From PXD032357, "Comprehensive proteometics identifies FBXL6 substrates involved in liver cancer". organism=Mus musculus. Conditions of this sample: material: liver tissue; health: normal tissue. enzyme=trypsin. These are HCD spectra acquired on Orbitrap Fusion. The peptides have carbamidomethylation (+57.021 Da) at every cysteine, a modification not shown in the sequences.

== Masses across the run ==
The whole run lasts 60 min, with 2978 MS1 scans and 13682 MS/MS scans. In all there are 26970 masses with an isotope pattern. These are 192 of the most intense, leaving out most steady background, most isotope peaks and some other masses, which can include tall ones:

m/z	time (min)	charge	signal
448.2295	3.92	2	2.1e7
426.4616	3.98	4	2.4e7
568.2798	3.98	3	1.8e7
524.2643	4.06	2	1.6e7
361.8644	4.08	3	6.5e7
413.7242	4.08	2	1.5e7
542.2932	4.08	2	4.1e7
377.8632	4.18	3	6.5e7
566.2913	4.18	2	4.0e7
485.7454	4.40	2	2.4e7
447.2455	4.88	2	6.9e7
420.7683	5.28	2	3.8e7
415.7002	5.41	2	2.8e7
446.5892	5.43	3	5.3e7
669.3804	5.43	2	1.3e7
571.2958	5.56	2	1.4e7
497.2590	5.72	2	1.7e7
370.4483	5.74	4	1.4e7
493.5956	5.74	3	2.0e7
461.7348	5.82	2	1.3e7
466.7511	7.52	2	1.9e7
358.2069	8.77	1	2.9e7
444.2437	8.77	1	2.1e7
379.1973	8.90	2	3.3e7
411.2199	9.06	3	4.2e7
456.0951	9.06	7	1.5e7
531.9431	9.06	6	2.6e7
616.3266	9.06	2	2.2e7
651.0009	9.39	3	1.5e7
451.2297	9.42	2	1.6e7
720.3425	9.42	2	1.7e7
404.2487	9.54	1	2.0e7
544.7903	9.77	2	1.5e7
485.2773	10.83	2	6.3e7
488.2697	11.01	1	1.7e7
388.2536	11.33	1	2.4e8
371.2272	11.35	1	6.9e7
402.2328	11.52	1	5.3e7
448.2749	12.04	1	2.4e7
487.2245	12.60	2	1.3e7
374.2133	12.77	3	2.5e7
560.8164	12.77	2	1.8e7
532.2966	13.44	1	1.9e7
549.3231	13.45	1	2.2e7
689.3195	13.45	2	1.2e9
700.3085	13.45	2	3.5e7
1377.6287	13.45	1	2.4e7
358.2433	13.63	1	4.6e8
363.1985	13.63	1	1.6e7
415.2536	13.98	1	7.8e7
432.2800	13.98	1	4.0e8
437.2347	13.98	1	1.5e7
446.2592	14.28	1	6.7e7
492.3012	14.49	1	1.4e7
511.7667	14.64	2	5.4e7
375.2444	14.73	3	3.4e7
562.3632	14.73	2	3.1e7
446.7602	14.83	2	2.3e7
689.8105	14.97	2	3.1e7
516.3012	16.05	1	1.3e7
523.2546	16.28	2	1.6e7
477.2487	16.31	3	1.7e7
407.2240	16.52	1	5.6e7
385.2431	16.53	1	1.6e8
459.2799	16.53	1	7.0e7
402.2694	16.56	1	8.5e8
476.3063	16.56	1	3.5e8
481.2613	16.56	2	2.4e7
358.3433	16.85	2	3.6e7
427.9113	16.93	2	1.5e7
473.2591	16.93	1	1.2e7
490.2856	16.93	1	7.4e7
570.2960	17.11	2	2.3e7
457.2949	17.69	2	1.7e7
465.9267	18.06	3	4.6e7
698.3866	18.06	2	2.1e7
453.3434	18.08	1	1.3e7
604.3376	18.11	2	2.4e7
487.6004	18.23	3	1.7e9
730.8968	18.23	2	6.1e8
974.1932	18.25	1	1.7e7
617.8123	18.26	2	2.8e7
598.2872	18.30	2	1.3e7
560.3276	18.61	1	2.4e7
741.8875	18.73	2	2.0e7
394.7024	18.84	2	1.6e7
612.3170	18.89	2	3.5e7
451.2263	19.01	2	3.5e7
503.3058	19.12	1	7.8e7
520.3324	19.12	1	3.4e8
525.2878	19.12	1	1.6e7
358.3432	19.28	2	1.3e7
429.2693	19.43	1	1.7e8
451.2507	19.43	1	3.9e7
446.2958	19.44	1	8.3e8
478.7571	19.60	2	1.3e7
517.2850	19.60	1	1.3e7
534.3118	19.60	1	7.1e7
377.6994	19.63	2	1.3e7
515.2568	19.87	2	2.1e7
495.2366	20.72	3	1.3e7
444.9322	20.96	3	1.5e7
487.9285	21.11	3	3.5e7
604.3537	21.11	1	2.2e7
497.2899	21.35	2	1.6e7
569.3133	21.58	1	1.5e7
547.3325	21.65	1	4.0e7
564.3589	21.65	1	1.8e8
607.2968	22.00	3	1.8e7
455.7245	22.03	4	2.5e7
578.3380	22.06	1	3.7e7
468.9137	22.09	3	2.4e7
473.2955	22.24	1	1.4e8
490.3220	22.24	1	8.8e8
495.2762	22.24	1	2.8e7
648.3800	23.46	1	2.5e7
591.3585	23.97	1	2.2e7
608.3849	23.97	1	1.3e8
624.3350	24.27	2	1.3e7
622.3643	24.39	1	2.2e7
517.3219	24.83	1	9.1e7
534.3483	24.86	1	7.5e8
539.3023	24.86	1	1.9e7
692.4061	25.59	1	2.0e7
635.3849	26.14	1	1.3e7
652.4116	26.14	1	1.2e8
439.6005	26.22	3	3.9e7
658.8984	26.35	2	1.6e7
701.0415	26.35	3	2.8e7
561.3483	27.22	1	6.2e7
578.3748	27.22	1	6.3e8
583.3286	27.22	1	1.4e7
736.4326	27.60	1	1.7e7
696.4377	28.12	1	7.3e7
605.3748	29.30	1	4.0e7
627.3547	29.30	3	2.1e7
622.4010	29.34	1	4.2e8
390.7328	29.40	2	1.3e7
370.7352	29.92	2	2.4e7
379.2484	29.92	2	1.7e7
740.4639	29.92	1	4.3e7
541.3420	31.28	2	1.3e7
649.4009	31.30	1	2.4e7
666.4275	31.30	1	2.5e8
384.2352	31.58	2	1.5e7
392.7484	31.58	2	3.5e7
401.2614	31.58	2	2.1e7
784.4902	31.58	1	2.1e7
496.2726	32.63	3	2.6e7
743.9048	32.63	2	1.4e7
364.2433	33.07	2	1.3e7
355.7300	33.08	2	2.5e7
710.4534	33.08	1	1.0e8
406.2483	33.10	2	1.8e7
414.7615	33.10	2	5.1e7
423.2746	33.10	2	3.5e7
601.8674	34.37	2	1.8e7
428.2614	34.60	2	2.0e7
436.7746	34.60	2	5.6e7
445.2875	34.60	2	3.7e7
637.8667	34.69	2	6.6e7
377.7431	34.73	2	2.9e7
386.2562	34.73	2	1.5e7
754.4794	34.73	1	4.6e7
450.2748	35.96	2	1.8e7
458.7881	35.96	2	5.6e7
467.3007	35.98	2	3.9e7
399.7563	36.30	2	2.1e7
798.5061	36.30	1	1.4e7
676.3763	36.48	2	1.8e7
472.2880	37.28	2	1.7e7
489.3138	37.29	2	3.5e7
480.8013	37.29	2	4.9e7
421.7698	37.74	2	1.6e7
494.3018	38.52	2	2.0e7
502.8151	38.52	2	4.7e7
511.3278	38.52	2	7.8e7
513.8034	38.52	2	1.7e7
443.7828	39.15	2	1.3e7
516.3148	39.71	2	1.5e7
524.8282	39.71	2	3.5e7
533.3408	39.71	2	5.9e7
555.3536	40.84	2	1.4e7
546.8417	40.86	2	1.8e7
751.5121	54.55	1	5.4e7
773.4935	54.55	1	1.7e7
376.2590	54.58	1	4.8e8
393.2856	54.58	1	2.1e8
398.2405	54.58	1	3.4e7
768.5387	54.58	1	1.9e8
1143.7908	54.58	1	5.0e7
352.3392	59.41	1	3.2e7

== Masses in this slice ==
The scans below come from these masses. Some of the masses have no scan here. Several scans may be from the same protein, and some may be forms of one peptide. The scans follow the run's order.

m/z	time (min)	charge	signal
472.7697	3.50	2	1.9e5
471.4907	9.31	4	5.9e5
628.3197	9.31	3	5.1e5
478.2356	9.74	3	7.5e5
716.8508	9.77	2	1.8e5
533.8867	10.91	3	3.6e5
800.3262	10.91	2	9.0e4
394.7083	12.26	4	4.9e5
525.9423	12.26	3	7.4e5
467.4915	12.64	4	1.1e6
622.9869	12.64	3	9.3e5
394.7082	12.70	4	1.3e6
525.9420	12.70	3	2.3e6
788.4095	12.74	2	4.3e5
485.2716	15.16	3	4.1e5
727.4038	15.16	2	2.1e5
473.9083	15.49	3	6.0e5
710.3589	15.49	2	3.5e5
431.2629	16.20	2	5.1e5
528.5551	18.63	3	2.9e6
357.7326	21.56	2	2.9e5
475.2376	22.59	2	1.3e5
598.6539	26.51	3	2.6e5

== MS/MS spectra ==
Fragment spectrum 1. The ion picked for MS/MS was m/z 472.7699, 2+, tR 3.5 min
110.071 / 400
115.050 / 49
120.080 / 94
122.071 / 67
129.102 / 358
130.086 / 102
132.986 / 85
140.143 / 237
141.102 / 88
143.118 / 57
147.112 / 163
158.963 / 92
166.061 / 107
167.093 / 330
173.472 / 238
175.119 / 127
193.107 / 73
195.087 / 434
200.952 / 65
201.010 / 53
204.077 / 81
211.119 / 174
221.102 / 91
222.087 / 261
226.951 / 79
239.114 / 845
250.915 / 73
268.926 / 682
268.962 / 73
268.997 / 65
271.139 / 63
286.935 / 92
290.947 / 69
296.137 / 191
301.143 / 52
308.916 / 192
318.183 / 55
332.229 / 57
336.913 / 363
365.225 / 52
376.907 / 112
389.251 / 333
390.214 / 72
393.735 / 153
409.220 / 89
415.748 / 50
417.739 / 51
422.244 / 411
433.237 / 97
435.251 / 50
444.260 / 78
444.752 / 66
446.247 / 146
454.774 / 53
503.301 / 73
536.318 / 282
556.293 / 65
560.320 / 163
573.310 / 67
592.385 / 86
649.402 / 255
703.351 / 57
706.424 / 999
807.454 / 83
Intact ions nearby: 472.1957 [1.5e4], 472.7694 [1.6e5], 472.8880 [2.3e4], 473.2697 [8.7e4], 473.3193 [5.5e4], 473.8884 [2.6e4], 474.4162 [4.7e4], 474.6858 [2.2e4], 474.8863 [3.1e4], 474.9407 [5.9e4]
Explained peaks: y1 +K at 147.112; y2 +K[+114.0429] at 389.251; y3 +F at 536.318; y4 +L at 649.402; y5 +G at 706.424; y6^2+ +H at 422.244; b2 +TH at 239.114; b3 +G at 296.137; b4 +L at 409.220; b5 +F at 556.293; y1-H2O at 129.102; y1-NH3 at 130.086; b2-H2O at 221.102; a2 at 211.119; HG-CO internal at 167.093; HG internal at 195.087; GLF internal at 318.183; FK[+114.0429] internal at 390.214; LFK[+114.0429] internal at 503.301; GLFK[+114.0429] internal at 560.320; imm H at 110.071; imm F at 120.080
First choice: THGLFK[+114.0429]K
Reliability: 0.99
From: Cytochrome P450 3A41 (Cyp3a41a, Q9JMA7) (or a close relative)

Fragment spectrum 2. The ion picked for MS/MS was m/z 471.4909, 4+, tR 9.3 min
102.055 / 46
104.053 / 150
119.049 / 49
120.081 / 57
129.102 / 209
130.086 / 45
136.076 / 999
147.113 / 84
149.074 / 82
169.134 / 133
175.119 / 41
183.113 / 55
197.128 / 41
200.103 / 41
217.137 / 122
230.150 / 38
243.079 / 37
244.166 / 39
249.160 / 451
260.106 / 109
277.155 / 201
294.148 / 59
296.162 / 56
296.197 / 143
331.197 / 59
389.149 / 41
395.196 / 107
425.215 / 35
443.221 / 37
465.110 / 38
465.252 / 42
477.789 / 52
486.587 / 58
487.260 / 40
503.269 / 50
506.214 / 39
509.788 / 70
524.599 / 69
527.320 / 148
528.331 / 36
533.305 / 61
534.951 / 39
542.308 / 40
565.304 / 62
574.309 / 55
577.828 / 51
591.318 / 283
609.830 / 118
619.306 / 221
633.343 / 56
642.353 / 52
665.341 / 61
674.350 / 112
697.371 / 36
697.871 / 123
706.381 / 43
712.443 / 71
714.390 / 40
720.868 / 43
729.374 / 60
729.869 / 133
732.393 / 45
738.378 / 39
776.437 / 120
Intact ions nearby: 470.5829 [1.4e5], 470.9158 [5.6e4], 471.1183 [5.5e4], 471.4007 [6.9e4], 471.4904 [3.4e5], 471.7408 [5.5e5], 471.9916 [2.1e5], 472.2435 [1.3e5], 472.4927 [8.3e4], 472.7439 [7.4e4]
Explained peaks: y1 +K at 147.113; y2 +M[+15.9949] at 294.148; y3 +T at 395.196; y5 +PV at 591.318; y5^2+ at 296.162; y7 +GK at 776.437; y8^2+ +K[+114.0429] at 509.788; y9^2+ +E at 574.309; y10^2+ +A at 609.830; y11^2+ +E at 674.350; y12^2+ +Q at 738.378; b2 +YL at 277.155; y1-H2O at 129.102; y1-NH3 at 130.086; y2-CH4SO at 230.150; y3-CH4SO at 331.197; y5-CH4SO at 527.320; y8-CH4SO^2+ at 477.789; y9-CH4SO^2+ at 542.308; y9-H2O^2+ at 565.304; y10-CH4SO^2+ at 577.828; y11-CH4SO^2+ at 642.353; y11-H2O^2+ at 665.341; y12-CH4SO^2+ at 706.381; y12-H2O^2+ at 729.374; y12-NH3^2+ at 729.869; a2 at 249.160; PV-CO internal at 169.134; PV internal at 197.128; MQ internal at 260.106; MQE internal at 389.149; AEK[+114.0429]-H2O internal at 425.215; AEK[+114.0429] internal at 443.221; imm E at 102.055; imm M at 104.053; imm Y at 136.076
First choice: YLMQEAEK[+114.0429]GKPVTM[+15.9949]K
Reliability: 0.90
Lower-ranked matches: YLMQEAEKGK[+114.0429]PVTM[+15.9949]K, probability 0.10
From: Cytochrome P450 3A41 (Cyp3a41a, Q9JMA7)

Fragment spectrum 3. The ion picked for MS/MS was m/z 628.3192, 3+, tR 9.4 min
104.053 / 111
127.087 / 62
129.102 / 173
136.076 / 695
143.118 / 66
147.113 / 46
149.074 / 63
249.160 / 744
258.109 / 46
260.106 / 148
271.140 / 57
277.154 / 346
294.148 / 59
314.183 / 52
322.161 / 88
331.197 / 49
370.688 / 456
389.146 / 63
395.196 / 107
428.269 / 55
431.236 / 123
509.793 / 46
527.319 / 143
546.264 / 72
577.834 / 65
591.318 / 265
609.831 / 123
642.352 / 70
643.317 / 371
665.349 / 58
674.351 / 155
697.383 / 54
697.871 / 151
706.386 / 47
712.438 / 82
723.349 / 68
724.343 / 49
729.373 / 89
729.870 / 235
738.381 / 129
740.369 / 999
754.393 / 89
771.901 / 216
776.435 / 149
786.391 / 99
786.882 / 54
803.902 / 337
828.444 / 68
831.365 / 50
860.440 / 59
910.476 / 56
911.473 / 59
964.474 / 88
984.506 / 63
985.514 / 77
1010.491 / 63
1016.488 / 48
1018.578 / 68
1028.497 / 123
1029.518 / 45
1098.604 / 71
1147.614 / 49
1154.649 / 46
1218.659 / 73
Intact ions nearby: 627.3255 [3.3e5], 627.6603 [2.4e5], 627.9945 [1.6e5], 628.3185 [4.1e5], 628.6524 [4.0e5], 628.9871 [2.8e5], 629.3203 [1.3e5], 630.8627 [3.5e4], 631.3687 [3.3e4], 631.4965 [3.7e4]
The same neutral mass as scan 2, in a different charge state and at about the same time. The peaks in common include scan 2's y2, y3, y5, y7, y8^2+, y10^2+, y11^2+ and y12^2+.
Explained peaks: y1 +K at 147.113; y2 +M[+15.9949] at 294.148; y3 +T at 395.196; y5 +PV at 591.318; y7 +GK at 776.435; y8 +K[+114.0429] at 1018.578; y8^2+ at 509.793; y9 +E at 1147.614; y10 +A at 1218.659; y10^2+ at 609.831; y11^2+ +E at 674.351; y12^2+ +Q at 738.381; y13^2+ +M at 803.902; y14^2+ +L at 860.440; b2 +YL at 277.154; y1-H2O at 129.102; y3-CH4SO at 331.197; y5-CH4SO at 527.319; y7-CH4SO at 712.438; y10-CH4SO at 1154.649; y10-CH4SO^2+ at 577.834; y11-CH4SO^2+ at 642.352; y11-H2O^2+ at 665.349; y12-CH4SO^2+ at 706.386; y12-H2O^2+ at 729.373; y12-NH3^2+ at 729.870; y13-CH4SO^2+ at 771.901; y14-CH4SO^2+ at 828.444; b13-H2O^2+ at 786.391; b13-NH3^2+ at 786.882; a2 at 249.160; QE internal at 258.109; MQ internal at 260.106; imm M at 104.053; imm Y at 136.076
First choice: YLMQEAEK[+114.0429]GKPVTM[+15.9949]K
Reliability: 0.98
From: Cytochrome P450 3A41 (Cyp3a41a, Q9JMA7)

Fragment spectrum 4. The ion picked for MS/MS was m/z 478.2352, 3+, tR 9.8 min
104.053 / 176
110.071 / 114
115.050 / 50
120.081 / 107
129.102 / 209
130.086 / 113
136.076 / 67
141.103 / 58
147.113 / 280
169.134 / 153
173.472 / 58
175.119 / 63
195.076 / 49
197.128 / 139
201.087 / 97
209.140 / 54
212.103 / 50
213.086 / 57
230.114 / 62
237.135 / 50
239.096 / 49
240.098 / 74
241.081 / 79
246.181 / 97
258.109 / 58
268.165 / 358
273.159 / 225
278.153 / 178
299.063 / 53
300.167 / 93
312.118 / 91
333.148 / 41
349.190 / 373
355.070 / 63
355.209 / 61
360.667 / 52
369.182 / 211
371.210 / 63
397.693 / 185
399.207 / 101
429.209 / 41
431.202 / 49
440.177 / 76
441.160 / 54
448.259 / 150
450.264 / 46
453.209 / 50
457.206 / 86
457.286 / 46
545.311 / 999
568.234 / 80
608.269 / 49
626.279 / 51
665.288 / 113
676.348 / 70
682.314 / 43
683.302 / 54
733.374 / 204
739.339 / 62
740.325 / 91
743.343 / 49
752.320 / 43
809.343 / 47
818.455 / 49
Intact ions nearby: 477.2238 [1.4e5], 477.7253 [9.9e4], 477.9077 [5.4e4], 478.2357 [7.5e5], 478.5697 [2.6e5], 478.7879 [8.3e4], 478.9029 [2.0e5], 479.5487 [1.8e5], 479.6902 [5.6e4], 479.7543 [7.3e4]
Explained peaks: y1 +K at 147.113; y2 +M at 278.153; y3 +A at 349.190; y4 +V at 448.259; y5 +P at 545.311; y5^2+ at 273.159; y6 +M at 676.348; y7 +G at 733.374; b2 +QE at 258.109; y1-H2O at 129.102; y1-NH3 at 130.086; b2-H2O at 240.098; b2-NH3 at 241.081; b3-NH3 at 312.118; b4-H2O at 440.177; b4-NH3 at 441.160; b5-H2O at 682.314; b5-NH3 at 683.302; b6-H2O at 739.339; b6-NH3 at 740.325; a2 at 230.114; PV-CO internal at 169.134; PV internal at 197.128; EA internal at 201.087; PVA internal at 268.165; K[+114.0429]G internal at 300.167; MPVA internal at 399.207; EK[+114.0429]G internal at 429.209; imm M at 104.053
First choice: QEAEK[+114.0429]GMPVAMK
Reliability: 0.99
From: a variant or close relative of Cytochrome P450 3A41 (Cyp3a41a, Q9JMA7)

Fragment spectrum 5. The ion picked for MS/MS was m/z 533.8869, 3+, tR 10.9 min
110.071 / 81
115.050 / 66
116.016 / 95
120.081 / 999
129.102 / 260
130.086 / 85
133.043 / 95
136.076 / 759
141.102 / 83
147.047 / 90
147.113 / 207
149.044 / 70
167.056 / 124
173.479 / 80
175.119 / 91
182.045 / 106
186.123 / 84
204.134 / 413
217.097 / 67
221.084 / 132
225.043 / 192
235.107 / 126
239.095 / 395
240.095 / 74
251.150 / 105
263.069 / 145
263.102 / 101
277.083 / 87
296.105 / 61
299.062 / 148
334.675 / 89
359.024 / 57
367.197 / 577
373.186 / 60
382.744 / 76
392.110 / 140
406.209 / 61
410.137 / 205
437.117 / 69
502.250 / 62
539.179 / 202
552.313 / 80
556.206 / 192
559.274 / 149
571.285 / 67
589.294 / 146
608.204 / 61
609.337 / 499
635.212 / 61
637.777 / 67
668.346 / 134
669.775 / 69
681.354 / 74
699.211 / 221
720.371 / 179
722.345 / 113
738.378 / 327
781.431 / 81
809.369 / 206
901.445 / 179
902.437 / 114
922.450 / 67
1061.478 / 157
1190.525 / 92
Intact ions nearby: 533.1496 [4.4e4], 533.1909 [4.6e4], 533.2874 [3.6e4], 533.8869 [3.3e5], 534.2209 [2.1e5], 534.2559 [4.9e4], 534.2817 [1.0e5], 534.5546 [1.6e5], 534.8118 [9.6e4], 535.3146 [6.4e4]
Explained peaks: y1 +K at 147.113; y2 +G at 204.134; y3 +Y at 367.197; y4 +K[+114.0429] at 609.337; y5 +E at 738.378; y6 +Y at 901.445; y7 +C at 1061.478; y8 +E at 1190.525; b2 +FD at 263.102; b3 +M[+15.9949] at 410.137; b4 +E at 539.179; b5 +C at 699.211; y1-H2O at 129.102; y1-NH3 at 130.086; y2-H2O at 186.123; y5-H2O at 720.371; b5-CH4SO at 635.212; a2 at 235.107; DM[+15.9949] internal at 263.069; M[+15.9949]E internal at 277.083; DM[+15.9949]E internal at 392.110; K[+114.0429]Y internal at 406.209; M[+15.9949]EC internal at 437.117; imm F at 120.081; imm C(cam) at 133.043; imm Y at 136.076
First choice: FDM[+15.9949]ECYEK[+114.0429]YGK
Reliability: 0.99
From: Cytochrome P450 3A41 (Cyp3a41a, Q9JMA7) (or a close relative)

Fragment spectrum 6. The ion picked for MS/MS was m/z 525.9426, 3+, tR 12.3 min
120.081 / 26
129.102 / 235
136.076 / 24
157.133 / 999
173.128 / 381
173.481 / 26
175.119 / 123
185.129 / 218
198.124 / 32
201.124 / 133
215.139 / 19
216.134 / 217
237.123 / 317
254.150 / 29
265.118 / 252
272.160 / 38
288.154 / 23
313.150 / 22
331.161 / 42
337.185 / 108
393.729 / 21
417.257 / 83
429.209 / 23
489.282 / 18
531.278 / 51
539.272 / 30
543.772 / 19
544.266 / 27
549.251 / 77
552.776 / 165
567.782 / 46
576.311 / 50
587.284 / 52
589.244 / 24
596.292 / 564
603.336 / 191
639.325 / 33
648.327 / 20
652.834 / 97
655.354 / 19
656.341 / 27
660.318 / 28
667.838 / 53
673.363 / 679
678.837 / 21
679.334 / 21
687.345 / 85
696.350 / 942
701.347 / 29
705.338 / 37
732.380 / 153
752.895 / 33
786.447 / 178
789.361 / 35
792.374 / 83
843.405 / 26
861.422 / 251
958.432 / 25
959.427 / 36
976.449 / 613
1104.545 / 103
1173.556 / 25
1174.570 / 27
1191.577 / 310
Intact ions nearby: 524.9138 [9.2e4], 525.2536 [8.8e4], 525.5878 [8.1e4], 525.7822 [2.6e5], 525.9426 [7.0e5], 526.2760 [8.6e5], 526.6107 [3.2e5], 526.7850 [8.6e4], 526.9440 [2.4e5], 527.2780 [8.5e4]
Explained peaks: y1 +R at 175.119; y2 +K[+114.0429] at 417.257; y3 +W at 603.336; y4 +E at 732.380; y5 +E at 861.422; y6 +D at 976.449; y7 +K at 1104.545; y7^2+ at 552.776; y8 +S at 1191.577; y8^2+ at 596.292; y9^2+ +I at 652.834; y10^2+ +S at 696.350; y11^2+ +I at 752.895; b2 +AI at 185.129; b3 +S at 272.160; y5-H2O at 843.405; y6-H2O at 958.432; y6-NH3 at 959.427; y7-H2O^2+ at 543.772; y7-NH3^2+ at 544.266; y8-H2O at 1173.556; y8-H2O^2+ at 587.284; y10-H2O^2+ at 687.345; b3-H2O at 254.150; a2 at 157.133; IS-CO internal at 173.128; SK-H2O internal at 198.124; IS internal at 201.124; SK internal at 216.134; SIS internal at 288.154; SKD-H2O internal at 313.150; SKD internal at 331.161; y8-H2O M+1 at 1174.570
First choice: AISISKDEEWK[+114.0429]R
Reliability: 0.99
From: Cytochrome P450 3A41 (Cyp3a41a, Q9JMA7)

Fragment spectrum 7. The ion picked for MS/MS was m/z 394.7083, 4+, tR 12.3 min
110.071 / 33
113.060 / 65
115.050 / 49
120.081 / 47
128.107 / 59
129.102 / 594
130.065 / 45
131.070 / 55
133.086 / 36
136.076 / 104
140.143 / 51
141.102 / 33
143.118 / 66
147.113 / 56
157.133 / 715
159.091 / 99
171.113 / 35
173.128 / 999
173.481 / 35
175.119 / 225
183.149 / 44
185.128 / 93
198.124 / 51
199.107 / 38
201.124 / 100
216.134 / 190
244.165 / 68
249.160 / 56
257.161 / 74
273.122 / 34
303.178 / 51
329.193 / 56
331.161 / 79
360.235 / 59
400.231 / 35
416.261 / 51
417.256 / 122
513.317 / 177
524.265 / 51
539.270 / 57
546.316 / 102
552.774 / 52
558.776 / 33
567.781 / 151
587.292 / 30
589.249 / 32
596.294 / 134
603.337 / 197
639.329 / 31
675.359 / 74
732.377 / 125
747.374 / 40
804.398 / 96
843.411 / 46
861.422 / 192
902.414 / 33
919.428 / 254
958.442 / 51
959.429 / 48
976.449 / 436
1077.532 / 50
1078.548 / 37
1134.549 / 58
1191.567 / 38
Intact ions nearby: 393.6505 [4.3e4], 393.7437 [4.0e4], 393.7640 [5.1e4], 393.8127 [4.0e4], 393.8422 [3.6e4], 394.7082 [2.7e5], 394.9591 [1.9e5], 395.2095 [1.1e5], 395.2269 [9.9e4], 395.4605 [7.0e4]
Same neutral mass as scan 6, in a different charge state and at about the same time. Recurring here: scan 6's y2, y3, y4, y5, y6, y7^2+, y8 and y8^2+.
Explained peaks: y1 +R at 175.119; y2 +K[+114.0429] at 417.256; y3 +W at 603.337; y4 +E at 732.377; y5 +E at 861.422; y6 +D at 976.449; y7^2+ +K at 552.774; y8 +S at 1191.567; y8^2+ at 596.294; b2 +AI at 185.128; y2-NH3 at 400.231; y5-H2O at 843.411; y6-H2O at 958.442; y6-NH3 at 959.429; a2 at 157.133; a3 at 244.165; SKD internal at 331.161; imm W at 159.091
First choice: AISISKDEEWK[+114.0429]R
Reliability: 0.99
From: Cytochrome P450 3A41 (Cyp3a41a, Q9JMA7)

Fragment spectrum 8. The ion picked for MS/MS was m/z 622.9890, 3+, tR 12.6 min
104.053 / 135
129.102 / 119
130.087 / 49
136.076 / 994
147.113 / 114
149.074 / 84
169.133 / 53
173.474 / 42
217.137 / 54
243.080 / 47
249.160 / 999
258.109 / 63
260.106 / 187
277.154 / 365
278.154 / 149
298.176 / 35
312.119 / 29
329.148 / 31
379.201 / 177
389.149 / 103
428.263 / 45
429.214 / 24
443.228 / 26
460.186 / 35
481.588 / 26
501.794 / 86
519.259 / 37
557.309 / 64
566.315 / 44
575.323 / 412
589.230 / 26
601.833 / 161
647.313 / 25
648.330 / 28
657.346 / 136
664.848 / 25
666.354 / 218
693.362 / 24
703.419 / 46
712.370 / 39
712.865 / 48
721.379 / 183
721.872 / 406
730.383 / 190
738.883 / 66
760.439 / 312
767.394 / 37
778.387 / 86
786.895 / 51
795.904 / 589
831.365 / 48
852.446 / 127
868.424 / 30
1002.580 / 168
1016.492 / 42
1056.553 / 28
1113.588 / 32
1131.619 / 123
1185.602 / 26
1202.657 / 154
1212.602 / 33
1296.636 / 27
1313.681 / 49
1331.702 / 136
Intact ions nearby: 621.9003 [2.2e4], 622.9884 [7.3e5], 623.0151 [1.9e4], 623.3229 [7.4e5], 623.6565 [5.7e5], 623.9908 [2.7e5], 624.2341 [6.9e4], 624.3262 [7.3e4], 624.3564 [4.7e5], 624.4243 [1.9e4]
Compared with scan 2, the neutral mass is about 15.99 Da lighter. Shared peaks include that scan's b2 and y1. Shifted by that mass, divided by the ion's charge: that scan's y2 to 278.154, y3 to 379.201, y5 to 575.323, y7 to 760.439, y8^2+ to 501.794.
Explained peaks: y1 +K at 147.113; y2 +M at 278.154; y3 +T at 379.201; y5 +PV at 575.323; y6 +K at 703.419; y7 +G at 760.439; y8 +K[+114.0429] at 1002.580; y8^2+ at 501.794; y9 +E at 1131.619; y9^2+ at 566.315; y10 +A at 1202.657; y10^2+ at 601.833; y11 +E at 1331.702; y11^2+ at 666.354; y12^2+ +Q at 730.383; y13^2+ +M at 795.904; y14^2+ +L at 852.446; b2 +YL at 277.154; y1-H2O at 129.102; y1-NH3 at 130.087; y5-H2O at 557.309; y11-H2O at 1313.681; y11-H2O^2+ at 657.346; y12-H2O^2+ at 721.379; y12-NH3^2+ at 721.872; b13-NH3^2+ at 786.895; a2 at 249.160; QE internal at 258.109; MQ internal at 260.106; PVT internal at 298.176; QEA internal at 329.148; MQE internal at 389.149; K[+114.0429]GK internal at 428.263; PVTM internal at 429.214; AEK[+114.0429] internal at 443.228; MQEA internal at 460.186; imm M at 104.053; imm Y at 136.076
First choice: YLMQEAEK[+114.0429]GKPVTMK
Reliability: 0.99
From: Cytochrome P450 3A41 (Cyp3a41a, Q9JMA7)

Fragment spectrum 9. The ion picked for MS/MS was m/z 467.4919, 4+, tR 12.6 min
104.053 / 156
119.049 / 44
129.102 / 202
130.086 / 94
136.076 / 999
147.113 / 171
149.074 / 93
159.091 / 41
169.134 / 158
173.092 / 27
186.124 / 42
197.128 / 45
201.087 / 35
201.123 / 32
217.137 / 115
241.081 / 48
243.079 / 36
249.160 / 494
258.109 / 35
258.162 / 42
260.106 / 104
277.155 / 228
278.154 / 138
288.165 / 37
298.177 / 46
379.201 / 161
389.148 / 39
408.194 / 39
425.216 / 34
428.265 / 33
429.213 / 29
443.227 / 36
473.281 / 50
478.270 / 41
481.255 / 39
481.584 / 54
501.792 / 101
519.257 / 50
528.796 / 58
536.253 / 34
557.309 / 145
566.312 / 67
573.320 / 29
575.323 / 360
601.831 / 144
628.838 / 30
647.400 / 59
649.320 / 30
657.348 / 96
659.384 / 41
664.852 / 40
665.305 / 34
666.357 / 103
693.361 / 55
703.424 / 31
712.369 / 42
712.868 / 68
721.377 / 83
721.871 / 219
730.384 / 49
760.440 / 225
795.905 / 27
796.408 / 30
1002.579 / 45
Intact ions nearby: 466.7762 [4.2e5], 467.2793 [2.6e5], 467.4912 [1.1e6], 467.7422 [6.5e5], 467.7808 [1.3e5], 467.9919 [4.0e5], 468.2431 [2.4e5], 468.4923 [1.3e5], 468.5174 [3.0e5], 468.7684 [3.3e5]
Same neutral mass as scan 8, in a different charge state and at about the same time. Shared peaks include scan 8's y7, y8, y8^2+, y9^2+, y10^2+, y11^2+, y12^2+ and y13^2+.
Explained peaks: y1 +K at 147.113; y2 +M at 278.154; y3 +T at 379.201; y4 +V at 478.270; y5 +P at 575.323; y5^2+ at 288.165; y6 +K at 703.424; y7 +G at 760.440; y8 +K[+114.0429] at 1002.579; y8^2+ at 501.792; y9^2+ +E at 566.312; y10^2+ +A at 601.831; y11^2+ +E at 666.357; y12^2+ +Q at 730.384; y13^2+ +M at 795.905; b2 +YL at 277.155; b3 +M at 408.194; b4 +Q at 536.253; y1-H2O at 129.102; y1-NH3 at 130.086; y5-H2O at 557.309; y11-H2O^2+ at 657.348; y12-H2O^2+ at 721.377; y12-NH3^2+ at 721.871; a2 at 249.160; PV-CO internal at 169.134; EA-CO internal at 173.092; GK internal at 186.124; PV internal at 197.128; EA internal at 201.087; VT internal at 201.123; QE internal at 258.109; MQ internal at 260.106; PVT internal at 298.177; MQE internal at 389.148; AEK[+114.0429]-H2O internal at 425.216; K[+114.0429]GK internal at 428.265; EK[+114.0429]G internal at 429.213; AEK[+114.0429] internal at 443.227; imm M at 104.053; imm Y at 136.076; y13^2+ M+1 at 796.408
First choice: YLMQEAEK[+114.0429]GKPVTMK
Reliability: 0.98
From: Cytochrome P450 3A41 (Cyp3a41a, Q9JMA7)

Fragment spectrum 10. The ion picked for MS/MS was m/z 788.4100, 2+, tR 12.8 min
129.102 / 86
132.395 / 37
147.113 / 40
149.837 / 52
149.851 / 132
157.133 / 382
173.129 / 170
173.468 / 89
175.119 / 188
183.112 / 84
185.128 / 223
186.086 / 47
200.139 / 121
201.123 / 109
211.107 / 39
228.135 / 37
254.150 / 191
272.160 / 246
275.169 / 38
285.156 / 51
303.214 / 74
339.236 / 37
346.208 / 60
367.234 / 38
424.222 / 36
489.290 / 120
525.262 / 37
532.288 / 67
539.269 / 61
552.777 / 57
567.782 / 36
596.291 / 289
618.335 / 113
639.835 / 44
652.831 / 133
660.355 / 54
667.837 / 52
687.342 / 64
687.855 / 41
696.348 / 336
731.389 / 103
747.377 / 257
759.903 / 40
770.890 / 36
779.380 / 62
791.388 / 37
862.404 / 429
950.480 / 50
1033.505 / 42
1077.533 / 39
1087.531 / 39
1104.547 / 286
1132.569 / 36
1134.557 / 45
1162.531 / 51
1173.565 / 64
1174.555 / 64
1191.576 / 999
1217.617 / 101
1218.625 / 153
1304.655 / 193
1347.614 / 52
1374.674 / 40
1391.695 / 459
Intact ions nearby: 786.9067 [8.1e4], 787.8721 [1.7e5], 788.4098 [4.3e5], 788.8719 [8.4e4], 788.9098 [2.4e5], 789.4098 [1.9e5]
Same neutral mass as scan 6, at another charge. A modification may sit on another residue here, which would move the fragments between the two sites. The peaks in common include scan 6's b3, y1, y7, y7^2+, y8, y8^2+, y9^2+ and y10^2+.
Explained peaks: y1 +R at 175.119; y2 +K at 303.214; y3 +W at 489.290; y4 +E at 618.335; y5 +E at 747.377; y6 +D at 862.404; y7 +K[+114.0429] at 1104.547; y7^2+ at 552.777; y8 +S at 1191.576; y8^2+ at 596.291; y9 +I at 1304.655; y9^2+ at 652.831; y10 +S at 1391.695; y10^2+ at 696.348; b2 +AI at 185.128; b3 +S at 272.160; b9 at 1087.531; y8-H2O at 1173.565; y8-NH3 at 1174.555; y10-NH3 at 1374.674; y10-H2O^2+ at 687.342; b3-H2O at 254.150; b4-H2O at 367.234; a2 at 157.133; IS-CO internal at 173.129; IS-H2O internal at 183.112; IS internal at 201.123
First choice: AISISK[+114.0429]DEEWKR
Reliability: 0.99
From: Cytochrome P450 3A41 (Cyp3a41a, Q9JMA7)

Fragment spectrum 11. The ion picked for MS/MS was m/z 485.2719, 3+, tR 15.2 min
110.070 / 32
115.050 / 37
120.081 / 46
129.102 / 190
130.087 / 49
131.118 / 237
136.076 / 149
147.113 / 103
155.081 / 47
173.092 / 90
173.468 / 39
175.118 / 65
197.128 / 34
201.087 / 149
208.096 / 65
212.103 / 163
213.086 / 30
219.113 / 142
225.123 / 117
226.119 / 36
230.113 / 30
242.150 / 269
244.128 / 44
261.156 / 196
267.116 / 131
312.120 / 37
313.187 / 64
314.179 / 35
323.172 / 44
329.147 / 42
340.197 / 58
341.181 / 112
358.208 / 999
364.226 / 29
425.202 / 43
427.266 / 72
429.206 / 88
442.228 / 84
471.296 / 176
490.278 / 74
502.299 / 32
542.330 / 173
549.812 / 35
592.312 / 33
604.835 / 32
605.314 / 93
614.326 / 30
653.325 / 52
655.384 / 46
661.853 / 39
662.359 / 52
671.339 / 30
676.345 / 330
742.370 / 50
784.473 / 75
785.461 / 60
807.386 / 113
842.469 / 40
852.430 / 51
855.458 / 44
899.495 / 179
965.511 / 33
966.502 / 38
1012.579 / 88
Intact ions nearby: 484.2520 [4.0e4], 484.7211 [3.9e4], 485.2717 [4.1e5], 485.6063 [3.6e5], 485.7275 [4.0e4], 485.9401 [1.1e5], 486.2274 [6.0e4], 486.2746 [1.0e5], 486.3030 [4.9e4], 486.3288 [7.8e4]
Explained peaks: y1 +K at 147.113; y2 +N at 261.156; y3 +P at 358.208; y4 +L at 471.296; y5 +A at 542.330; y6 +K[+114.0429] at 784.473; y7 +D at 899.495; y8 +I at 1012.579; b2 +LQ at 242.150; b3 +A at 313.187; b4 +E at 442.228; y1-H2O at 129.102; y1-NH3 at 130.087; y2-NH3 at 244.128; y3-H2O at 340.197; y3-NH3 at 341.181; y11-H2O^2+ at 661.853; b2-NH3 at 225.123; b4-NH3 at 425.202; b8-H2O at 965.511; AE-CO internal at 173.092; AE internal at 201.087; PN internal at 212.103; QAE internal at 329.147; K[+114.0429]AL internal at 427.266; DK[+114.0429]A internal at 429.206; y11-H2O^2+ M+1 at 662.359
First choice: LQAEIDK[+114.0429]ALPNK
Reliability: 0.99
From: a variant or close relative of Cytochrome P450 3A41 (Cyp3a41a, Q9JMA7)

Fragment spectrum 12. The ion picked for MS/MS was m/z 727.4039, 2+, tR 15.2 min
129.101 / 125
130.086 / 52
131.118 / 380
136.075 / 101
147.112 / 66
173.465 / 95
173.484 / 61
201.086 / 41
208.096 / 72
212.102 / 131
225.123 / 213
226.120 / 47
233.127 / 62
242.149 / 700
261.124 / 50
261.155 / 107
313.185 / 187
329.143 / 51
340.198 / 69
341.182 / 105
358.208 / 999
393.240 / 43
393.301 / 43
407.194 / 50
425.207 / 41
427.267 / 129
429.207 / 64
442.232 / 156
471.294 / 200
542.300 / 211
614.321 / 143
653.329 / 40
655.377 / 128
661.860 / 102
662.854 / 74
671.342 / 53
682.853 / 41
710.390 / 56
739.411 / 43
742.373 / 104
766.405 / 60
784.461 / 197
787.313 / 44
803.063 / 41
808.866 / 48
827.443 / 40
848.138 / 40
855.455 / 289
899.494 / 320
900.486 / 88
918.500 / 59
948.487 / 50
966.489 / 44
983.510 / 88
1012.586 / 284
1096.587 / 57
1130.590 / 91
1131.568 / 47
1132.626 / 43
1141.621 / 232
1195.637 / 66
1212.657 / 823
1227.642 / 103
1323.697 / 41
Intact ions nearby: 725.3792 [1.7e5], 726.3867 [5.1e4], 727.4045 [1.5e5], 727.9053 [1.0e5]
The same neutral mass as scan 11, in a different charge state and at about the same time. Shared peaks include that scan's b4, y1, y2, y3, y4, y6, y7 and y8.
Explained peaks: y1 +K at 147.112; y2 +N at 261.155; y3 +P at 358.208; y4 +L at 471.294; y6 +K[+114.0429]A at 784.461; y7 +D at 899.494; y8 +I at 1012.586; y9 +E at 1141.621; y10 +A at 1212.657; b2 +LQ at 242.149; b3 +A at 313.185; b4 +E at 442.232; b8 at 983.510; b9 +L at 1096.587; y1-H2O at 129.101; y1-NH3 at 130.086; y3-H2O at 340.198; y3-NH3 at 341.182; y10-NH3 at 1195.637; y11-NH3 at 1323.697; y11-H2O^2+ at 661.860; b2-NH3 at 225.123; b4-NH3 at 425.207; b8-NH3 at 966.489; AE internal at 201.086; PN internal at 212.102; QAE internal at 329.143; K[+114.0429]AL internal at 427.267; DK[+114.0429]A internal at 429.207
First choice: LQAEIDK[+114.0429]ALPNK
Reliability: 0.99
From: a variant or close relative of Cytochrome P450 3A41 (Cyp3a41a, Q9JMA7)

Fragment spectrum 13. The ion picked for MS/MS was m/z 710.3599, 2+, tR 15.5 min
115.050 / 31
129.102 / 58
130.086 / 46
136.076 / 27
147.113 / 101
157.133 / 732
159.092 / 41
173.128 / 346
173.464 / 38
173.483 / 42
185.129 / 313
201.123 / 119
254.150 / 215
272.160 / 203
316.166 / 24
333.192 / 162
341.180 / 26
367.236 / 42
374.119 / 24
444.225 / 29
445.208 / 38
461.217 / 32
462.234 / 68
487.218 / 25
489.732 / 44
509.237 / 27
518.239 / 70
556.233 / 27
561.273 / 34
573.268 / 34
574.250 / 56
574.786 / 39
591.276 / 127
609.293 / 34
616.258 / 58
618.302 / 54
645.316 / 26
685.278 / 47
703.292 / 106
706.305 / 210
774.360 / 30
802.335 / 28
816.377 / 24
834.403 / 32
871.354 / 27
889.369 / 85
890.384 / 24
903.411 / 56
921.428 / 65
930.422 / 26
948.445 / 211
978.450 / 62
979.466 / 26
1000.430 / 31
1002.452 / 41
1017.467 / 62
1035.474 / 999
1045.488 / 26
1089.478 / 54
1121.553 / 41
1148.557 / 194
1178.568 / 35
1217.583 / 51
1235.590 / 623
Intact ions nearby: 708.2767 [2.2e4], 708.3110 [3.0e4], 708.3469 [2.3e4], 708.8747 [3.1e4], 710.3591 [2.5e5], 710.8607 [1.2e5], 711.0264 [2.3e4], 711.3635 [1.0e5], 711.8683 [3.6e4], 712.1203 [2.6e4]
Compared with scan 7, the neutral mass is about 156.10 Da lighter. The peaks in common include that scan's b2. Moved by the same mass, divided by the ion's charge: that scan's y8 to 1035.474 (y7 here), y8^2+ to 518.239 (y7^2+ here).
Explained peaks: y1 +K at 147.113; y2 +W at 333.192; y3 +E at 462.234; y4 +E at 591.276; y5 +D at 706.305; y6 +K[+114.0429] at 948.445; y7 +S at 1035.474; y7^2+ at 518.239; y8 +I at 1148.557; y8^2+ at 574.786; y9 +S at 1235.590; y9^2+ at 618.302; b2 +AI at 185.129; b3 +S at 272.160; y1-H2O at 129.102; y1-NH3 at 130.086; y2-NH3 at 316.166; y3-H2O at 444.225; y3-NH3 at 445.208; y4-H2O at 573.268; y4-NH3 at 574.250; y7-H2O at 1017.467; y7-H2O^2+ at 509.237; y9-H2O at 1217.583; y9-H2O^2+ at 609.293; b3-H2O at 254.150; b4-H2O at 367.236; a2 at 157.133; IS-CO internal at 173.128; IS internal at 201.123; DEE internal at 374.119; K[+114.0429]DE internal at 487.218; K[+114.0429]DEE internal at 616.258; imm W at 159.092
First choice: AISISK[+114.0429]DEEWK
Reliability: 0.99
From: Cytochrome P450 3A41 (Cyp3a41a, Q9JMA7)

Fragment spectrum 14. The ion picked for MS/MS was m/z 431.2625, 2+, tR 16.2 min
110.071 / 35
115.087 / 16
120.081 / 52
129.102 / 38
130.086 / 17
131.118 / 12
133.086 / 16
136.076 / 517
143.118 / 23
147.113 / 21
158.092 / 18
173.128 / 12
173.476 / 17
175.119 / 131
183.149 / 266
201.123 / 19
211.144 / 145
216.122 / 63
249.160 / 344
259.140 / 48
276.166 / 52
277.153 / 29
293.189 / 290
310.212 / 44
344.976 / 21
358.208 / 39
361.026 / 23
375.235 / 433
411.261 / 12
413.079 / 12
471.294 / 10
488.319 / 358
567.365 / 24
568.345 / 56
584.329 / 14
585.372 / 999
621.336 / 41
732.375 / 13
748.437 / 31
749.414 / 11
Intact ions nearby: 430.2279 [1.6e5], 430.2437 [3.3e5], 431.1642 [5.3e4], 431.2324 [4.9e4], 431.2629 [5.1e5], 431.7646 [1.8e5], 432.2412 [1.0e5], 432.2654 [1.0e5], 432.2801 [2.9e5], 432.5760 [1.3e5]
Explained peaks: y1 +R at 175.119; y2 +T at 276.166; y3 +V at 375.235; y4 +I at 488.319; y5 +P at 585.372; y5^2+ at 293.189; y6 +Y at 748.437; b2 +LY at 277.153; y1-NH3 at 158.092; y3-NH3 at 358.208; y4-NH3 at 471.294; y5-H2O at 567.365; b5-H2O at 568.345; a2 at 249.160; VT-CO internal at 173.128; PI-CO internal at 183.149; VT internal at 201.123; PI internal at 211.144; PIV internal at 310.212; PIVT internal at 411.261; imm Y at 136.076
First choice: LYPIVTR
Reliability: 0.99
From: a variant or close relative of Cytochrome P450 3A41 (Cyp3a41a, Q9JMA7)

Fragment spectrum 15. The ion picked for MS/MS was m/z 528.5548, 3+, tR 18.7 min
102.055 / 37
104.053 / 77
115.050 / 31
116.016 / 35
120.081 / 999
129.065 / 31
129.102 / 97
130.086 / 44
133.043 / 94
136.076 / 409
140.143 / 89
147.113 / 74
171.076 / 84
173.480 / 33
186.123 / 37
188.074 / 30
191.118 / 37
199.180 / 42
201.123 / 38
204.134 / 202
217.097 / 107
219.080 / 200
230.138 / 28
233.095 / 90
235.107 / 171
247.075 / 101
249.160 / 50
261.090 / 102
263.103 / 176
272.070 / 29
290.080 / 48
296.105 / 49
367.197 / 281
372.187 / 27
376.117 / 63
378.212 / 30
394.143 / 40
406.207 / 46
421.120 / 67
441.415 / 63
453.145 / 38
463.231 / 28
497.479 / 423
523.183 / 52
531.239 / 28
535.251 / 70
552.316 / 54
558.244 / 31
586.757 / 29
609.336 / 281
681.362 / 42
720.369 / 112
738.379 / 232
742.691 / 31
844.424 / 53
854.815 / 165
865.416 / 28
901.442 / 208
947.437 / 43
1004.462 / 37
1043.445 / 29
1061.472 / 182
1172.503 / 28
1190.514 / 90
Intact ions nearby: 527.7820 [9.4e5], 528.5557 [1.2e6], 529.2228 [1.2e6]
Compared with scan 5, the neutral mass is about 16.00 Da lighter. Shared peaks include scan 5's y1, y2, y3, y4, y5, y6, y7 and y8. Shifted by that mass: scan 5's b3 to 394.143, b4 to 523.183.
Explained peaks: y1 +K at 147.113; y2 +G at 204.134; y3 +Y at 367.197; y4 +K[+114.0429] at 609.336; y5 +E at 738.379; y6 +Y at 901.442; y7 +C at 1061.472; y7^2+ at 531.239; y8 +E at 1190.514; b2 +FD at 263.103; b3 +M at 394.143; b4 +E at 523.183; y1-H2O at 129.102; y1-NH3 at 130.086; y2-H2O at 186.123; y5-H2O at 720.369; y8-H2O at 1172.503; y8-H2O^2+ at 586.757; a2 at 235.107; DM-CO internal at 219.080; ME-CO internal at 233.095; DM internal at 247.075; ME internal at 261.090; EC-H2O internal at 272.070; EC internal at 290.080; EK[+114.0429] internal at 372.187; DME internal at 376.117; K[+114.0429]Y-CO internal at 378.212; K[+114.0429]Y internal at 406.207; MEC internal at 421.120; ECY internal at 453.145; K[+114.0429]YG internal at 463.231; YEK[+114.0429] internal at 535.251; imm E at 102.055; imm M at 104.053; imm F at 120.081; imm C(cam) at 133.043; imm Y at 136.076
First choice: FDMECYEK[+114.0429]YGK
Reliability: 0.99
From: Cytochrome P450 3A41 (Cyp3a41a, Q9JMA7) (or a close relative)

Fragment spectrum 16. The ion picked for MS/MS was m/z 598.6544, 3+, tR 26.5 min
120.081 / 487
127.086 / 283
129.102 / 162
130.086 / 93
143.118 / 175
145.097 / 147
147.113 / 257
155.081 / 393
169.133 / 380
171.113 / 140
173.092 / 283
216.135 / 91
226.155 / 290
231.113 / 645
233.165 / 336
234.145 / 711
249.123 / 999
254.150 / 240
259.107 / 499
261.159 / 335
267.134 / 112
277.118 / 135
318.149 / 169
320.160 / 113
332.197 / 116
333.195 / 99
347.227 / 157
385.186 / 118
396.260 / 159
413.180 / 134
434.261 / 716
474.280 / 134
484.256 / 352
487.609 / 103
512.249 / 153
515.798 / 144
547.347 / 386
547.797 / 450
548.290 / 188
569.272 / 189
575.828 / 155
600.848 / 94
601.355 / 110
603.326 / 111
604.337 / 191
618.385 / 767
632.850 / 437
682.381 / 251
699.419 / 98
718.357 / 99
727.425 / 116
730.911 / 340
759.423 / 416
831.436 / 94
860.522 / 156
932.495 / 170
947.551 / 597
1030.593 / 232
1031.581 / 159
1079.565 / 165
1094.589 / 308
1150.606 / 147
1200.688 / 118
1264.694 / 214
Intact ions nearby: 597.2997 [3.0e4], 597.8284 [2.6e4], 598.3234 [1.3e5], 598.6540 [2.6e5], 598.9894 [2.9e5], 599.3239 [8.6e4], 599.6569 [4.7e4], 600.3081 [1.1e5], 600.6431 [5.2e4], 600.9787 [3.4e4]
Explained peaks: y1 +K at 147.113; y2 +S at 234.145; y3 +I at 347.227; y4 +S at 434.261; y5 +I at 547.347; y6 +A at 618.385; y7 +K[+114.0429] at 860.522; y8 +S at 947.551; y8^2+ at 474.280; y9 +M[+15.9949] at 1094.589; y9^2+ at 547.797; y10^2+ +I at 604.337; y11 +G at 1264.694; y11^2+ at 632.850; y12^2+ +V at 682.381; y13^2+ +P at 730.911; y13^3+ at 487.609; y14^2+ +G at 759.423; b2 +EF at 277.118; y1-H2O at 129.102; y1-NH3 at 130.086; y2-H2O at 216.135; y6-NH3 at 601.355; y9-CH4SO at 1030.593; y9-CH4SO^2+ at 515.798; y11-CH4SO at 1200.688; y11-CH4SO^2+ at 600.848; y14-CH4SO^2+ at 727.425; b2-H2O at 259.107; b4-H2O at 413.180; b5-H2O at 512.249; b6-H2O at 569.272; a2 at 249.123; GP-CO internal at 127.086; GI-CO internal at 143.118; GP internal at 155.081; GI internal at 171.113; GPV internal at 254.150; GIM[+15.9949] internal at 318.149; imm F at 120.081
First choice: EFGPVGIM[+15.9949]SK[+114.0429]AISISK
Reliability: 0.99
From: Cytochrome P450 3A41 (Cyp3a41a, Q9JMA7)

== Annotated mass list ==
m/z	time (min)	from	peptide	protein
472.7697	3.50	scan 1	THGLFK[+114.0429]K	Cyp3a41a (or a close relative)
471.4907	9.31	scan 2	YLMQEAEK[+114.0429]GKPVTM[+15.9949]K (site uncertain)	Cyp3a41a
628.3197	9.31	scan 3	YLMQEAEK[+114.0429]GKPVTM[+15.9949]K	Cyp3a41a
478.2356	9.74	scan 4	QEAEK[+114.0429]GMPVAMK	a variant or close relative of Cyp3a41a
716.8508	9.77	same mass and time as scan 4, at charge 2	QEAEK[+114.0429]GMPVAMK	a variant or close relative of Cyp3a41a
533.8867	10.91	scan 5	FDM[+15.9949]ECYEK[+114.0429]YGK	Cyp3a41a (or a close relative)
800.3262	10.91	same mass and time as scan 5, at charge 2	FDM[+15.9949]ECYEK[+114.0429]YGK	Cyp3a41a (or a close relative)
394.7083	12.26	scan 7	AISISKDEEWK[+114.0429]R	Cyp3a41a
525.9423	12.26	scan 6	AISISKDEEWK[+114.0429]R	Cyp3a41a
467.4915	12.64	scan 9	YLMQEAEK[+114.0429]GKPVTMK	Cyp3a41a
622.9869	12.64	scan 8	YLMQEAEK[+114.0429]GKPVTMK	Cyp3a41a
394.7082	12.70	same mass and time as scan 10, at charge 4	AISISK[+114.0429]DEEWKR	Cyp3a41a
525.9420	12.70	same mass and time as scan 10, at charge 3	AISISK[+114.0429]DEEWKR	Cyp3a41a
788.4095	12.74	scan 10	AISISK[+114.0429]DEEWKR	Cyp3a41a
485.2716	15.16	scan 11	LQAEIDK[+114.0429]ALPNK	a variant or close relative of Cyp3a41a
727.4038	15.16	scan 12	LQAEIDK[+114.0429]ALPNK	a variant or close relative of Cyp3a41a
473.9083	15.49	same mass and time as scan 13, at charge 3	AISISK[+114.0429]DEEWK	Cyp3a41a
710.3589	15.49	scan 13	AISISK[+114.0429]DEEWK	Cyp3a41a
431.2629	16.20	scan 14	LYPIVTR	a variant or close relative of Cyp3a41a
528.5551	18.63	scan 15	FDMECYEK[+114.0429]YGK	Cyp3a41a (or a close relative)
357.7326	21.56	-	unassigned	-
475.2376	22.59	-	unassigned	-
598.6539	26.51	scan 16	EFGPVGIM[+15.9949]SK[+114.0429]AISISK	Cyp3a41a

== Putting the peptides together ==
- Scans 1, 2, 3, 4, 5, 6, 7, 8, 9, 10, 11, 12, 13, 14, 15 and 16: 9 peptides of Cytochrome P450 3A41 (Cyp3a41a, Q9JMA7) or of its close relatives.